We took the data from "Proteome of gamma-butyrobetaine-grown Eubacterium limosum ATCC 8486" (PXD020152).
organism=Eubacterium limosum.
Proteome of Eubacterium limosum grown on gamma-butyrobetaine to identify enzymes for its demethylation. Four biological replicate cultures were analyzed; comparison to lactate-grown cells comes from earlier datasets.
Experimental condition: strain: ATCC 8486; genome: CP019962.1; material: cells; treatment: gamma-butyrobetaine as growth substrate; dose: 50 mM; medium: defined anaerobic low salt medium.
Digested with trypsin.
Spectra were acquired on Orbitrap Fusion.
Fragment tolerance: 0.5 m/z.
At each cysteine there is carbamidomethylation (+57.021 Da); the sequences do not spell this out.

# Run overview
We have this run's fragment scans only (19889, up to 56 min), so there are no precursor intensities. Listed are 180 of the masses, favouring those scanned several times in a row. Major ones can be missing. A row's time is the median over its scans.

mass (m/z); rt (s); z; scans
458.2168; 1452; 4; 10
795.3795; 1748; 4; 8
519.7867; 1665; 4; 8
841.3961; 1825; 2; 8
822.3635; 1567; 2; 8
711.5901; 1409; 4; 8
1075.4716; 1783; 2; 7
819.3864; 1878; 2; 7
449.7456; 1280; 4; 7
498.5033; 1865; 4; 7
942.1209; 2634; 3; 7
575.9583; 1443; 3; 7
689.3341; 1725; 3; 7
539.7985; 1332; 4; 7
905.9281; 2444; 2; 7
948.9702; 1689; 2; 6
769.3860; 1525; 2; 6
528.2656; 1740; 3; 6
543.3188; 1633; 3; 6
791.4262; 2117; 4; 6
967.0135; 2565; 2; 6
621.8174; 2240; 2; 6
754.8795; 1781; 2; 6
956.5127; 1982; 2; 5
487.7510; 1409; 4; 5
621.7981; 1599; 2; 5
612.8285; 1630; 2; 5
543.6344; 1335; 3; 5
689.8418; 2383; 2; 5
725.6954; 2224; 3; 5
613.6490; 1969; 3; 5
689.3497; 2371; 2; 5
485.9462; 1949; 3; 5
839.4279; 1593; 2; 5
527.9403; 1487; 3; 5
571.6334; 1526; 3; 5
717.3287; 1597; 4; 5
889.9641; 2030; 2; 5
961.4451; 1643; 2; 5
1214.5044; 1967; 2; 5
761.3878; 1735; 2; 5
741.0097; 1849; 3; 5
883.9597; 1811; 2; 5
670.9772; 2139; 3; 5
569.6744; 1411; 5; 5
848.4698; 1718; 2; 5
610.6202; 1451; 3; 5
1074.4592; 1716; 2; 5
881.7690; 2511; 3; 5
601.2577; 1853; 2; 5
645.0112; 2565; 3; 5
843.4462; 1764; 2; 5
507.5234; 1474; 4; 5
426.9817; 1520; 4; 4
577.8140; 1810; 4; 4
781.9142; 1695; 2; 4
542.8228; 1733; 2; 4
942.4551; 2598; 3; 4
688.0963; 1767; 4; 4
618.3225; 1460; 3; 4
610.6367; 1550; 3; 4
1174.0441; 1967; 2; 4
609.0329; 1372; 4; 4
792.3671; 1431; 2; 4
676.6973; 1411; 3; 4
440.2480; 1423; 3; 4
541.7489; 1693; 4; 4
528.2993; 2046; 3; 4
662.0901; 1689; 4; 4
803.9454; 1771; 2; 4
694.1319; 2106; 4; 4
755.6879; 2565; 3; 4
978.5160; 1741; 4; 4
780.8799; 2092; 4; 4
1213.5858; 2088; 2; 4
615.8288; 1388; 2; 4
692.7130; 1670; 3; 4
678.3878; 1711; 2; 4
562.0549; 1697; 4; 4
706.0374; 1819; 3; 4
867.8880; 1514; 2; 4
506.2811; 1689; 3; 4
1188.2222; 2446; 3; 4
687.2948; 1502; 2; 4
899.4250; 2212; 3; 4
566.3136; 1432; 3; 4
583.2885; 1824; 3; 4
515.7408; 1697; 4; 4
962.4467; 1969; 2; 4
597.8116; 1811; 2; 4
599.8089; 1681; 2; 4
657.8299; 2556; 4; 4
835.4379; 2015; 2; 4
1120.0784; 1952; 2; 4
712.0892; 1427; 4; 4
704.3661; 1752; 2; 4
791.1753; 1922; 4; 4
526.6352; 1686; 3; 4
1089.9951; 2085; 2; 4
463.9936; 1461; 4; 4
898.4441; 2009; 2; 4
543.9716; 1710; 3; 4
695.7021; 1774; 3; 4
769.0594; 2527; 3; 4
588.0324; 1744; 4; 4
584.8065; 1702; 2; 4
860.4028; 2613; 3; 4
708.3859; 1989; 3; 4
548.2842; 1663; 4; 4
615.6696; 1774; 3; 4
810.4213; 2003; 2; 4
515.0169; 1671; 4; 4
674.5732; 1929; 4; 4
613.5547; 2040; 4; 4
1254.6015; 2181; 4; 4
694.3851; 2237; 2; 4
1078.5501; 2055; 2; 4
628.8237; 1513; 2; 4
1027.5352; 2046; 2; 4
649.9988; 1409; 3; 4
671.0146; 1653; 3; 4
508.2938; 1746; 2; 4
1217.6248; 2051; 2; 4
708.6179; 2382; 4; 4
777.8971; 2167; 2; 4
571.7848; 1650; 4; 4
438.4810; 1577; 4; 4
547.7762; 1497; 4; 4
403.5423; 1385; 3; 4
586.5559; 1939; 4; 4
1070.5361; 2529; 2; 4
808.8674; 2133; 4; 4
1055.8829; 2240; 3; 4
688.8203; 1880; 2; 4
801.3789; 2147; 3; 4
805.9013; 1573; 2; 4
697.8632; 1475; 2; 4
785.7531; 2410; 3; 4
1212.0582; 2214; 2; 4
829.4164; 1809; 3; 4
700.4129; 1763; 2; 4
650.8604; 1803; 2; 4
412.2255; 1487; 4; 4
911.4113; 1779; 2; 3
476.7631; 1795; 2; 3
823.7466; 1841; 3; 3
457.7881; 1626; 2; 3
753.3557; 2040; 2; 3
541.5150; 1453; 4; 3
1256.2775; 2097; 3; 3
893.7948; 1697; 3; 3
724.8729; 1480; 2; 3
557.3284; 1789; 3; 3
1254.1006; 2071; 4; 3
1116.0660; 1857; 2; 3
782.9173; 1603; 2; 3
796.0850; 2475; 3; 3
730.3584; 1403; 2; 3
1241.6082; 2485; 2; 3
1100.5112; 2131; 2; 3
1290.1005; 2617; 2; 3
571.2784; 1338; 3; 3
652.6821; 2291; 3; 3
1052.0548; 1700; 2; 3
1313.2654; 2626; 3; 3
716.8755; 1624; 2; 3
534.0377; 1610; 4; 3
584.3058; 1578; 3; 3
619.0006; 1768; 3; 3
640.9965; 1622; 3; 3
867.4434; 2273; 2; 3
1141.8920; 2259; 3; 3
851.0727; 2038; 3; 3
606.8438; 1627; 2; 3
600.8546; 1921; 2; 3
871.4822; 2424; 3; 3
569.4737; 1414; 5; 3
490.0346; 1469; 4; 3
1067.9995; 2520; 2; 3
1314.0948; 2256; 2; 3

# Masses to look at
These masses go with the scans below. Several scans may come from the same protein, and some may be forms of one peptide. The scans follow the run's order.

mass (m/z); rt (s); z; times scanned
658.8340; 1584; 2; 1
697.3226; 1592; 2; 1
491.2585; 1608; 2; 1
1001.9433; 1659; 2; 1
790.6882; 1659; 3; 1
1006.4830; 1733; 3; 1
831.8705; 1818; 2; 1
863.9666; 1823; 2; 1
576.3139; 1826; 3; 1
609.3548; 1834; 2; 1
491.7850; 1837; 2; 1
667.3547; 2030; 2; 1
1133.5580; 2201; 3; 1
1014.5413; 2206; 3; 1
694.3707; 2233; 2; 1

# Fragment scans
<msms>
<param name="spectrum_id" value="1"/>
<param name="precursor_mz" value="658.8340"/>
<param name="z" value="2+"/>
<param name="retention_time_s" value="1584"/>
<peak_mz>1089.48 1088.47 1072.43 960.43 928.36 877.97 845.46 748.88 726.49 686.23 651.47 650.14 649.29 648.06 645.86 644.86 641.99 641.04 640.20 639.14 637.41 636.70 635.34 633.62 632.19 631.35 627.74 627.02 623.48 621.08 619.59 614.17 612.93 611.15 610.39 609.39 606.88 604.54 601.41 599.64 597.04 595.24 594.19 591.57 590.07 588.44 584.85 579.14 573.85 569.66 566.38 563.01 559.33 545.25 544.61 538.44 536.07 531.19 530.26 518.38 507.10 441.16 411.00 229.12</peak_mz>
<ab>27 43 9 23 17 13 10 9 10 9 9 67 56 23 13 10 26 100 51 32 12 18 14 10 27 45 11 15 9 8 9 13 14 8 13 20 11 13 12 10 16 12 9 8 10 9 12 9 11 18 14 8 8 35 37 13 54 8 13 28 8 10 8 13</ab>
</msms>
Peptide call: VQ(+0.98)QDDVIEIEK (prob. 0.90) / VQQ(+0.98)DDVIEIEK (prob. 0.05)
The doubt is over which residue is modified.
Peak annotations (best match): y4 518.38 | y5 +I 631.35 | y7 +DV 845.46 | y8 +D 960.43 | y9 +Q 1088.47 | y9 2+ 544.61 | y10 2+ +Q(+0.98) 609.39 | b2 +VQ(+0.98) 229.12 | b6 686.23 | b8 +IE 928.36 | a5 559.33 | precursor-H2O 2+ 650.14 | y9 13C 1089.48

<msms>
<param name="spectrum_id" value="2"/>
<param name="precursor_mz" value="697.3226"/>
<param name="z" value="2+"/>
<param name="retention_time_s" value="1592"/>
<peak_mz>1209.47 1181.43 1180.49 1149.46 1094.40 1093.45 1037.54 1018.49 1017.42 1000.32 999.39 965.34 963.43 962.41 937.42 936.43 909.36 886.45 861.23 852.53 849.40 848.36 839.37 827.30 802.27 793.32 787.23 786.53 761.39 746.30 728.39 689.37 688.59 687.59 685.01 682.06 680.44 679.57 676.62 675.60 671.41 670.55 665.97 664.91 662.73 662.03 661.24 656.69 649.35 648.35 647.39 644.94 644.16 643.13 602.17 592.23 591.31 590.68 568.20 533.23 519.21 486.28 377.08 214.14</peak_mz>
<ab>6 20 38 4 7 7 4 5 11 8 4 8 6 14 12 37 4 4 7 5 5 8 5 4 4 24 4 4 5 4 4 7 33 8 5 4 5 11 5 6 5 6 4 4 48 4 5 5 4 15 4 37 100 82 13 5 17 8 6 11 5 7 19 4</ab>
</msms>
Peptide call: NVSMNSLDGVSDR (prob. 0.99)
Peak annotations: y3 +SDR 377.08 | y5 +GV 533.23 | y6 +D 648.35 | y7 +L 761.39 | y8 +S 848.36 | y9 +N 962.41 | y10 +M 1093.45 | y11 +S 1180.49 | y11 2+ 590.68 | b2 +NV 214.14 | b7 746.30 | b8 +D 861.23 | b10 +GV 1017.42 | b7-H2O 728.39 | b10-H2O 999.39 | b10-NH3 1000.32 | precursor-H2O 2+ 688.59 | y6 13C 649.35 | y8 13C 849.40 | y9 13C 963.43 | b10 13C 1018.49 | y11 13C 1181.43

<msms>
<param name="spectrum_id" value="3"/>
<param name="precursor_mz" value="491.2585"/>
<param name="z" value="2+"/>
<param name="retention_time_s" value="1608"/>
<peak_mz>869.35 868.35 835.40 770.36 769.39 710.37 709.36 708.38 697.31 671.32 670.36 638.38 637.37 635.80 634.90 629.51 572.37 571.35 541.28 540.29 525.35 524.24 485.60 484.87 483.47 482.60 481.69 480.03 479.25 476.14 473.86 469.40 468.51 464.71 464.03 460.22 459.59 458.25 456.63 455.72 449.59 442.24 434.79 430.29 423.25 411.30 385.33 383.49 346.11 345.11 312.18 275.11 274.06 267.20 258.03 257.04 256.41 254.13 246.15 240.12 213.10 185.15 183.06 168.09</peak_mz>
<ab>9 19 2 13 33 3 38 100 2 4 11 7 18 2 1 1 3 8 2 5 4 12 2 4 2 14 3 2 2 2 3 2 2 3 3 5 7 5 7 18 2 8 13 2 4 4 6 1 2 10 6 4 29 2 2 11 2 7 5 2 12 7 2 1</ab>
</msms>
Peptide call: ICAITFEK (prob. 0.99)
Peak annotations: y3 +FEK 423.25 | y4 +T 524.24 | y5 +I 637.37 | y6 +A 708.38 | y7 +C 868.35 | y7 2+ 434.79 | b2 +IC 274.06 | b3 +A 345.11 | b4 +I 458.25 | b7 +TFE 835.40 | b2-NH3 257.04 | a2 246.15 | y4 13C 525.35 | y5 13C 638.38 | y6 13C 709.36 | y7 13C 869.35

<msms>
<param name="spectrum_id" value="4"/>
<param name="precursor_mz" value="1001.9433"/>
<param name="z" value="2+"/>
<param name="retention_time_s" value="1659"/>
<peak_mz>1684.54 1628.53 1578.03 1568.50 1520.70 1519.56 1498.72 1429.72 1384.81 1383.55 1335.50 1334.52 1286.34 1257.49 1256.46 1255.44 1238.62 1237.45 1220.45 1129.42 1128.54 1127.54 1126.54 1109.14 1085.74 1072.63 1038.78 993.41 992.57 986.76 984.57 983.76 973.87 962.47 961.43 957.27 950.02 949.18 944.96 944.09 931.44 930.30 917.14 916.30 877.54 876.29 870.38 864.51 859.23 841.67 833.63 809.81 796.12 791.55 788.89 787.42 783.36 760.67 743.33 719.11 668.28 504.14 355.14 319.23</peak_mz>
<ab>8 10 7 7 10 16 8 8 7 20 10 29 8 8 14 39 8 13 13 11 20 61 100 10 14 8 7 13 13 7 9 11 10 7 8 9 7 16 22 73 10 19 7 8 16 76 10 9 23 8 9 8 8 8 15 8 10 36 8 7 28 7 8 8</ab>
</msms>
Peptide call: DMQEDKEPVFDAYDTAK with an M+1 precursor (prob. 0.99)
Peak annotations: y3 +TAK 319.23 | y6 +AYD 668.28 | y7 +D 783.36 | y8 +F 930.30 | y10 +PV 1126.54 | y11 +E 1255.44 | y12 +K 1383.55 | y13 +D 1498.72 | y16 2+ +MQE 944.09 | b4 504.14 | b7 +DKE 876.29 | b11 1334.52 | b13 +AY 1568.50 | y11-H2O 1237.45 | b7-NH3 859.23 | precursor-H2O 2+ 992.57 | precursor-NH3 2+ 993.41 | y8 13C 931.44 | y10 13C 1127.54 | y11-H2O 13C 1238.62 | y11 13C 1256.46 | b11 13C 1335.50

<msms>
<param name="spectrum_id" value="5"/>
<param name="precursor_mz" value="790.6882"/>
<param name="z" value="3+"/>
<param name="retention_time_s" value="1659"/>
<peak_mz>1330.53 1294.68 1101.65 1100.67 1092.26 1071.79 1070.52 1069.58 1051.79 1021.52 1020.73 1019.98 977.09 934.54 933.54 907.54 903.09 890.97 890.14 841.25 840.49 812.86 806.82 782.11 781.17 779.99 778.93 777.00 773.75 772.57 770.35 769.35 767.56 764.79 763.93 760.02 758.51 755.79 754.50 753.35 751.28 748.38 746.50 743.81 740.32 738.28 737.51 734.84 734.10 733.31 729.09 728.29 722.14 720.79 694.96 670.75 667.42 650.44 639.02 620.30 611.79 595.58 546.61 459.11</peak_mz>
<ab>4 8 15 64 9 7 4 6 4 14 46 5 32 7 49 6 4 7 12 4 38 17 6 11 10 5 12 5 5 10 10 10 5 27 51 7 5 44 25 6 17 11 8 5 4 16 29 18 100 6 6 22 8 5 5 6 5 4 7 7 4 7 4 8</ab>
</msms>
Peptide call: GICSSSVTACASGTN(+0.98)SIGEAFHR (prob. 0.70) / anything else (prob. 0.30)
Peak annotations: y11 2+ 595.58 | y12 2+ +S 639.02 | y14 2+ +CA 754.50 | y16 2+ +TA 840.49 | y17 2+ +V 890.14 | y18 2+ +S 933.54 | y19 2+ +S 977.09 | y20 2+ +S 1020.73 | y21 2+ +C 1100.67 | y21 3+ 734.10 | b15 2+ or y21-H2O 3+ 728.29

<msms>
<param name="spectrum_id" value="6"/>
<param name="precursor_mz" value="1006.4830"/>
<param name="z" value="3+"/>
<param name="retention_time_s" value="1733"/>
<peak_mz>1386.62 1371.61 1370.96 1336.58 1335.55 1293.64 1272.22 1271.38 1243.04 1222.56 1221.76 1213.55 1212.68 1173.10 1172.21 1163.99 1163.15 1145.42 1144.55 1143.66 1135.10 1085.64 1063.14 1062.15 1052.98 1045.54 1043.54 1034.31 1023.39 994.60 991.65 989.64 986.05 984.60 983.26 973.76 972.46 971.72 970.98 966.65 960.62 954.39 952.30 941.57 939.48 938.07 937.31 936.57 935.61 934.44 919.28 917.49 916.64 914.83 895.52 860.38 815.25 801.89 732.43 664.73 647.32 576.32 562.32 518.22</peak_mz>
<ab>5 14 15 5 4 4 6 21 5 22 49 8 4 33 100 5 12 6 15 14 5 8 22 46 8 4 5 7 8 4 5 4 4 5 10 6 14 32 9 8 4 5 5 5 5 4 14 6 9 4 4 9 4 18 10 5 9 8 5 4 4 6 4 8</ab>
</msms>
Peptide call: IYAEVVGYGTSCDAHHITAPLEDGSGAVK (prob. 0.99)
Peak annotations: y6 518.22 | y10 972.46 | y11 +A 1043.54 | y12 +T 1144.55 | y16 2+ 801.89 | y18 2+ +CD 939.48 | y19 2+ +S 983.26 | y21 2+ +GT 1062.15 | y22 2+ +Y 1143.66 | y23 2+ +G 1172.21 | y24 2+ +V 1221.76 | y25 2+ +V 1271.38 | y26 2+ +E 1335.55 | y27 2+ +A 1370.96 | y27 3+ 914.83 | b5 576.32 | b7 +VG 732.43 | b8 +Y 895.52 | b17 2+ 937.31 | b19 2+ +TA 1023.39 | b27 2+ 1386.62 | y10-H2O 954.39 | y21-H2O 2+ 1052.98 | y23-H2O 2+ 1163.15 | b9-H2O 934.44 | y12 13C 1145.42

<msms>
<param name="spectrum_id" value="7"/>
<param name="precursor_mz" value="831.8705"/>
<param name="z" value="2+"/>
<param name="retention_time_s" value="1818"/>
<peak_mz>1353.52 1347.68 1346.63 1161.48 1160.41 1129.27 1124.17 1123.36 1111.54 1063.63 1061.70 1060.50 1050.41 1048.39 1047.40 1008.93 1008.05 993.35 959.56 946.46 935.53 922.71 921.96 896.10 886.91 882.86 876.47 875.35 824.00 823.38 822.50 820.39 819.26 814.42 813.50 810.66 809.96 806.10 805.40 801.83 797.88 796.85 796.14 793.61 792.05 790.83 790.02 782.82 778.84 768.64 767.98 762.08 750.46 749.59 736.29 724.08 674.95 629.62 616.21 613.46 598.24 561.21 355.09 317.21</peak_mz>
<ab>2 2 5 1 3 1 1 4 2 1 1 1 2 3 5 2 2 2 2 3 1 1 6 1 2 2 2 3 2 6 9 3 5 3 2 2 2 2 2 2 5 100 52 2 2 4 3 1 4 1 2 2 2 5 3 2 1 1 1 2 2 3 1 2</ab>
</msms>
Peptide call: CGVGEITAFDTSDYK (prob. 0.90)
Peak annotations: y7 875.35 | y8 +A 946.46 | y9 +T 1047.40 | y10 +I 1160.41 | y12 +GE 1346.63 | b10 1050.41 | b13 +TSD 1353.52 | precursor-H2O 2+ 822.50 | y9 13C 1048.39 | y10 13C 1161.48 | y12 13C 1347.68

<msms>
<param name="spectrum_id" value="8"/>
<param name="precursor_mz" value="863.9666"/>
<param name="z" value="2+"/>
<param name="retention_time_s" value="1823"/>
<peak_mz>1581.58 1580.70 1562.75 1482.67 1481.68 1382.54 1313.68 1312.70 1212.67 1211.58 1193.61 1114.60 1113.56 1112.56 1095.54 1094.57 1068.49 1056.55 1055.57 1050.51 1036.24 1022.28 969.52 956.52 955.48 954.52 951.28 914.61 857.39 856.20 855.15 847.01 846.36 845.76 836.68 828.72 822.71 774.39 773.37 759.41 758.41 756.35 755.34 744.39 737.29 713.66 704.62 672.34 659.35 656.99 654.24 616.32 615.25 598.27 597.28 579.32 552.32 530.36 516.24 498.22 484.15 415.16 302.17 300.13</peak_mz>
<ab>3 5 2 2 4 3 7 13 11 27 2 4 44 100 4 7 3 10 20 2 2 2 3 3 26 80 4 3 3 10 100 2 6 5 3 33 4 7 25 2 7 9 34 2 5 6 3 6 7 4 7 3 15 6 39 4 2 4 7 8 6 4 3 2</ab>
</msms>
Peptide call: DGELTVGTPVVENAVVK (prob. 0.99)
Peak annotations: y5 530.36 | y6 +E 659.35 | y7 +V 758.41 | y9 +PV 954.52 | y10 +T 1055.57 | y11 +G 1112.56 | y12 +V 1211.58 | y13 +T 1312.70 | y13 2+ 656.99 | b3 +DGE 302.17 | b4 +L 415.16 | b5 +T 516.24 | b6 +V 615.25 | b7 +G 672.34 | b8 +T 773.37 | b10 +PV 969.52 | b11 +V 1068.49 | b14 +ENA 1382.54 | b15 +V 1481.68 | b16 +V 1580.70 | y11-H2O 1094.57 | y12-H2O 1193.61 | b5-H2O 498.22 | b6-H2O 597.28 | b7-H2O 654.24 | b8-H2O 755.34 | b11-H2O 1050.51 | b16-H2O 1562.75 | precursor-H2O 2+ 855.15 | b6 13C 616.32 | b8-H2O 13C 756.35 | y7 13C 759.41 | b8 13C 774.39 | y9 13C 955.48 | y10 13C 1056.55 | y11 13C 1113.56 | y12 13C 1212.67 | y13 13C 1313.68 | b15 13C 1482.67 | b16 13C 1581.58

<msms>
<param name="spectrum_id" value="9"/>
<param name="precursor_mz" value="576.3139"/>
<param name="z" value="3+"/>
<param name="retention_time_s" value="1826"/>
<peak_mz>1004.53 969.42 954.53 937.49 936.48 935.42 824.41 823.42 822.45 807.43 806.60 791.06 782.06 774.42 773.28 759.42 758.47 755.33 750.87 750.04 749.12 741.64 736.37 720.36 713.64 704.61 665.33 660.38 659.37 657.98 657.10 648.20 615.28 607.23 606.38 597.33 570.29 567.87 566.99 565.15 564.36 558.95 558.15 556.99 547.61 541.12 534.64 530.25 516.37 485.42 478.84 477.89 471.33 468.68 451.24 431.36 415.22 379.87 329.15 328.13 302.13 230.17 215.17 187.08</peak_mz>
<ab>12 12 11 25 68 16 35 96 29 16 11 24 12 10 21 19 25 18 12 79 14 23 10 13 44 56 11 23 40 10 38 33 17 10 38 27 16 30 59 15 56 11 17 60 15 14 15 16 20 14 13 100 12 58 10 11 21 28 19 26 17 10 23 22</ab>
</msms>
The same neutral mass as scan 8, in a different charge state and at about the same time. Recurring here: scan 8's b6, b8, b10, y5, y6, y7, y9 and y13 2+.
Peptide call: DGELTVGTPVVENAVVK (prob. 0.99)
Peak annotations: y5 530.25 | y6 +E 659.37 | y7 +V 758.47 | y7 2+ 379.87 | y9 +PV 954.53 | y9 2+ 477.89 | y11 2+ +GT 556.99 | y12 2+ +V 606.38 | y13 2+ +T 657.10 | y14 2+ +L 713.64 | y16 2+ +GE 806.60 | b3 +DGE 302.13 | b4 +L 415.22 | b5 +T 516.37 | b6 +V 615.28 | b8 +GT 773.28 | b10 +PV 969.42 | b10 2+ 485.42 | b15 2+ 741.64 | b16 2+ +V 791.06 | b16-H2O 2+ 782.06 | b6-H2O or y12-H2O 2+ 597.33 | y6 13C 660.38 | b8 13C 774.42

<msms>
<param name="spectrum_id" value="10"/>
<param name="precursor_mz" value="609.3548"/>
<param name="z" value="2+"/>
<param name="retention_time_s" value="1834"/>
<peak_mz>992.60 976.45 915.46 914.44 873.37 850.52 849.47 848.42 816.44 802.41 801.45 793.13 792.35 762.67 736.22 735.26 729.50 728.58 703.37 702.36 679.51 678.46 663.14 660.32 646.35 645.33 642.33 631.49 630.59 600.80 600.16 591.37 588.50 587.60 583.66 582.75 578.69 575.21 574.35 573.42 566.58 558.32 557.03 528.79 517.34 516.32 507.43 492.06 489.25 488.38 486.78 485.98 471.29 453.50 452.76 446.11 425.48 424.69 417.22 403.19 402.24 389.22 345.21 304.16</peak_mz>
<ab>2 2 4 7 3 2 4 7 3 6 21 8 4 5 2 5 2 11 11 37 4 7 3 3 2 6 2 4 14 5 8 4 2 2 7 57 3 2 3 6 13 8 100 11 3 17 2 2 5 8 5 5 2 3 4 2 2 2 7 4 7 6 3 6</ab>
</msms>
Peptide call: FGVIVGSGVGGLR (prob. 0.99)
Peak annotations: y3 +GLR 345.21 | y4 +G 402.24 | y6 +GV 558.32 | y7 +S 645.33 | y8 +G 702.36 | y9 +V 801.45 | y10 +I 914.44 | b3 +FGV 304.16 | b4 +I 417.22 | b5 +V 516.32 | b6 +G 573.42 | b7 +S 660.32 | b9 +GV 816.44 | b10 +G 873.37 | b7-H2O 642.33 | a4 389.22 | a5 488.38 | precursor-H2O 2+ 600.16 | b5 13C 517.34 | y7 13C 646.35 | y8 13C 703.37 | y9 13C 802.41 | y10 13C 915.46

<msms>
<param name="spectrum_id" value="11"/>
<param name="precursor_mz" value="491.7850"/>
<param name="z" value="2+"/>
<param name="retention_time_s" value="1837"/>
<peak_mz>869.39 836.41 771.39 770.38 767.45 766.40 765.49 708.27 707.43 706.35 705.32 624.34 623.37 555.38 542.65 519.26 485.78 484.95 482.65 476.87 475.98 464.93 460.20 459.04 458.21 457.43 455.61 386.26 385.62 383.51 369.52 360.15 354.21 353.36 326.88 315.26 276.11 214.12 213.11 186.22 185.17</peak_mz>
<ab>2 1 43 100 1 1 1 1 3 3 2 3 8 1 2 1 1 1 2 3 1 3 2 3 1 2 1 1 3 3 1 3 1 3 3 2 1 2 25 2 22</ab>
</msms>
Peptide call: LVFYALEK (prob. 0.99)
Peak annotations: y2 +EK 276.11 | y5 +YAL 623.37 | y6 +F 770.38 | y6 2+ 385.62 | b2 +LV 213.11 | b3 +F 360.15 | b7 836.41 | a2 185.17 | precursor-H2O 2+ 482.65 | y5 13C 624.34 | y6 13C 771.39

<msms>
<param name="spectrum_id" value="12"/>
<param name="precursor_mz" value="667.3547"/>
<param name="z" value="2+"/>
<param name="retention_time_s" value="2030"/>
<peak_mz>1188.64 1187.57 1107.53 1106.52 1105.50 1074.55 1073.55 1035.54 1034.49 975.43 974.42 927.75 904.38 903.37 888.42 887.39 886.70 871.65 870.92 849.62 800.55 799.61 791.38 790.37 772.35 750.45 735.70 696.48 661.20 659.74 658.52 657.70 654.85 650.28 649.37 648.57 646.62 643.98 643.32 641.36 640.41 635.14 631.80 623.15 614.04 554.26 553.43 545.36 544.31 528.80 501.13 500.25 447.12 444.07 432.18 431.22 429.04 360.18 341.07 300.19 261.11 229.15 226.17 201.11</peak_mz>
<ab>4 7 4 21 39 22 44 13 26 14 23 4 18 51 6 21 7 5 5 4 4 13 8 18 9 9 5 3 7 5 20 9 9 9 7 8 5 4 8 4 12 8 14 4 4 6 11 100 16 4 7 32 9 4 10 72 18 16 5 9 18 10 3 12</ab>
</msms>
Peptide call: DIAFDEVLAVNK (prob. 0.99)
Peak annotations: y2 +NK 261.11 | y3 +V 360.18 | y4 +A 431.22 | y5 +L 544.31 | y6 +V 643.32 | y8 +DE 887.39 | y9 +F 1034.49 | y10 +A 1105.50 | y10 2+ 553.43 | b2 +DI 229.15 | b3 +A 300.19 | b4 +F 447.12 | b7 +DEV 790.37 | b8 +L 903.37 | b9 +A 974.42 | b10 +V 1073.55 | b11 +N 1187.57 | b4-H2O 429.04 | a2 201.11 | y7 or b7-H2O 772.35 | precursor-H2O 2+ 658.52 | y4 13C 432.18 | b7 13C 791.38 | y8 13C 888.42 | b8 13C 904.38 | b9 13C 975.43 | y9 13C 1035.54 | b10 13C 1074.55 | y10 13C 1106.52 | b11 13C 1188.64

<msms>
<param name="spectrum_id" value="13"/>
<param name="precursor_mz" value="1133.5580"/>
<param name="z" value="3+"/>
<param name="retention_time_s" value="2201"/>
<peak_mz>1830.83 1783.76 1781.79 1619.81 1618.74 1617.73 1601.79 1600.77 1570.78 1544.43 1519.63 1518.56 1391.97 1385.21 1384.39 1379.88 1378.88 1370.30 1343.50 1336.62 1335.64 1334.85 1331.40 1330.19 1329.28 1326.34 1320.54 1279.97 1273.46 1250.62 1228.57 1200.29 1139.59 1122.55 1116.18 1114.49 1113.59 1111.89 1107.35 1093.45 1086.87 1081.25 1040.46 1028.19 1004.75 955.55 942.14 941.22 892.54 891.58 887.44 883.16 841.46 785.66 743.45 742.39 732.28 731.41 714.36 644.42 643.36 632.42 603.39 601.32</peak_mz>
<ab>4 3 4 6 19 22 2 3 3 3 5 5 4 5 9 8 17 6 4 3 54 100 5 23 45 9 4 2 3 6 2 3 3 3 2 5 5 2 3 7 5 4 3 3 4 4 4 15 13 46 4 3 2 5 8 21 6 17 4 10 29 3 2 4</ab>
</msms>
Peptide call: ALQDGFVPATLNYQVPDPECDLNVVPNEGVK (prob. 0.99)
Peak annotations: y6 643.36 | y7 +V 742.39 | y8 +V 841.46 | y9 +N 955.55 | y12 +CDL 1343.50 | y16 1781.79 | y16 2+ 891.58 | y17 2+ +V 941.22 | y21 2+ 1200.29 | y22 2+ +T 1250.62 | y24 2+ +PA 1334.85 | y25 2+ +V 1384.39 | b6 632.42 | b7 +V 731.41 | b11 1113.59 | b14 +NYQ 1518.56 | b15 +V 1617.73 | b24 2+ 1329.28 | b25 2+ +V 1378.88 | b7-NH3 714.36 | y6 13C 644.42 | b7 13C 732.28 | y7 13C 743.45 | b14 13C 1519.63 | b15 13C 1618.74

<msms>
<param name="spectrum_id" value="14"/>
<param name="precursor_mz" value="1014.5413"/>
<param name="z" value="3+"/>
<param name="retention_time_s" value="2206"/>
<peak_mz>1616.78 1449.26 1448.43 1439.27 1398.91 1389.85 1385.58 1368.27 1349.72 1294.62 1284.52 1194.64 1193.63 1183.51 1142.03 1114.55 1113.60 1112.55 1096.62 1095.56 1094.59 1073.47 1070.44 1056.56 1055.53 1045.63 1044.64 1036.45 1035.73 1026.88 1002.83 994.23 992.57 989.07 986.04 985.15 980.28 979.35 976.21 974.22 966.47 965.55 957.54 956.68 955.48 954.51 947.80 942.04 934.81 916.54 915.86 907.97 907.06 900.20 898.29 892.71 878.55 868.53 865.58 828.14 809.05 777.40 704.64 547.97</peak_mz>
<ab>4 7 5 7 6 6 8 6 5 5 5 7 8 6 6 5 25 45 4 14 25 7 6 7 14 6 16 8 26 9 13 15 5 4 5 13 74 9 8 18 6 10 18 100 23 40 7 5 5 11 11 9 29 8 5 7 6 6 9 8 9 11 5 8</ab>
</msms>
Compared with scan 9, the neutral mass is about 1314.68 Da heavier. Shared peaks include scan 9's y9. Moved by the same mass, divided by the ion's charge: scan 9's b3 to 1616.78 (b15 here), b16 2+ to 1448.43 (b28 2+ here).
Peptide call: DIAFDEVLAVNKDGELTVGTPVVENAVVK (prob. 0.90)
Peak annotations: y9 954.51 | y10 +T 1055.53 | y11 +G 1112.55 | b9 974.22 | b10 +V 1073.47 | b15 1616.78 | b15 2+ 809.05 | b16 2+ +L 865.58 | b17 2+ +T 915.86 | b18 2+ +V 965.55 | b19 2+ +G 994.23 | b20 2+ +T 1044.64 | b28 2+ 1448.43 | y11-H2O 1094.59 | y12-H2O 1193.63 | y13-H2O 1294.62 | b17-H2O 2+ 907.06 | b18-H2O 2+ 956.68 | b20-H2O 2+ 1035.73 | b28-H2O 2+ 1439.27 | y19 2+ or b19-H2O 2+ 985.15 | y9 13C 955.48 | y10 13C 1056.56 | y11-H2O 13C 1095.56 | y11 13C 1113.60

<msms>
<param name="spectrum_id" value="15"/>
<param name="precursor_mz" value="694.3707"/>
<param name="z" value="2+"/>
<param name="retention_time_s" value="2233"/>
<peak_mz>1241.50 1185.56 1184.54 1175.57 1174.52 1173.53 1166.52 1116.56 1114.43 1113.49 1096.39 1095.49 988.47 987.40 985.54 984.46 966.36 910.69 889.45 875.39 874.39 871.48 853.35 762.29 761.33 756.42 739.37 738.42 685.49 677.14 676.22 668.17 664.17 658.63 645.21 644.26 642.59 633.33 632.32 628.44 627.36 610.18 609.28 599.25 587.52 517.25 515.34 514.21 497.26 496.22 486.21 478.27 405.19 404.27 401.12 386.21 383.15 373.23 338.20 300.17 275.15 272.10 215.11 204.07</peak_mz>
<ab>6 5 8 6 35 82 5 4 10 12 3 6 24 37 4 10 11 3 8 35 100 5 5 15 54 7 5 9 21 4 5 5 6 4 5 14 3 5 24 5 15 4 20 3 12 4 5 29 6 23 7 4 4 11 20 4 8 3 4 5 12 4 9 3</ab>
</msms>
Peptide call: TLGEILEDIEAGK (prob. 0.99)
Peak annotations: y2 +GK 204.07 | y3 +A 275.15 | y4 +E 404.27 | y5 +I 517.25 | y6 +D 632.32 | y7 +E 761.33 | y8 +L 874.39 | y9 +I 987.40 | y10 +E 1116.56 | y11 +G 1173.53 | y11 2+ 587.52 | y12 2+ +L 644.26 | b2 +TL 215.11 | b3 +G 272.10 | b4 +E 401.12 | b5 +I 514.21 | b6 +L 627.36 | b7 +E 756.42 | b8 +D 871.48 | b9 +I 984.46 | b10 +E 1113.49 | b11 +A 1184.54 | b12 +G 1241.50 | y4-H2O 386.21 | b4-H2O 383.15 | b5-H2O 496.22 | b6-H2O 609.28 | b7-H2O 738.42 | b8-H2O 853.35 | b9-H2O 966.36 | b10-H2O 1095.49 | b11-H2O 1166.52 | a4 373.23 | a5 486.21 | precursor-H2O 2+ 685.49 | y4 13C 405.19 | b5-H2O 13C 497.26 | b5 13C 515.34 | b6-H2O 13C 610.18 | b6 13C 628.44 | y6 13C 633.33 | y7 13C 762.29 | y8 13C 875.39 | b9 13C 985.54 | y9 13C 988.47 | b10-H2O 13C 1096.39 | b10 13C 1114.43 | y11 13C 1174.52 | b11 13C 1185.56

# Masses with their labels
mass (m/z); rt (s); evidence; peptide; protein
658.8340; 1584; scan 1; VQ(+0.98)QDDVIEIEK (site uncertain); rplU
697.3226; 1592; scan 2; NVSMNSLDGVSDR; argH
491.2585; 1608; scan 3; ICAITFEK; argH
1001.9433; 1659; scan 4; DMQEDKEPVFDAYDTAK with an M+1 precursor; argH
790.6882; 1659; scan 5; GICSSSVTACASGTN(+0.98)SIGEAFHR (uncertain); fabF, if the peptide is right
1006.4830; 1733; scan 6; IYAEVVGYGTSCDAHHITAPLEDGSGAVK; fabF
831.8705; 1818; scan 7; CGVGEITAFDTSDYK; fabF
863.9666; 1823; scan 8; DGELTVGTPVVENAVVK; rplU
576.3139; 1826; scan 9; DGELTVGTPVVENAVVK; rplU
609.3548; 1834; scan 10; FGVIVGSGVGGLR; fabF
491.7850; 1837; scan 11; LVFYALEK; argH
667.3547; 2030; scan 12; DIAFDEVLAVNK; rplU
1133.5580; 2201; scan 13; ALQDGFVPATLNYQVPDPECDLNVVPNEGVK; fabF
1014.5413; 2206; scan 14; DIAFDEVLAVNKDGELTVGTPVVENAVVK; rplU
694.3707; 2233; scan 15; TLGEILEDIEAGK; argH

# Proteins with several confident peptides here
- Scans 1, 8, 9, 12 and 14: 4 peptides of Large ribosomal subunit protein bL21 (rplU, A0AAC9QWN6). These scans cover residues 14-24 and 33-61 of its 104 residues.
- Scans 2, 3, 4, 11 and 15: 5 peptides of Argininosuccinate lyase (argH, A0ABT5UMU2). These scans cover residues 62-74, 220-232, 320-344 and 391-398 of its 459 residues.
- Scans 6, 7, 10 and 13: 4 peptides of 3-oxoacyl-[acyl-carrier-protein] synthase 2 (fabF, A0ABT5UJR2). These scans cover residues 31-45, 99-111, 251-279 and 354-384 of its 411 residues. Scan 5 may belong here too.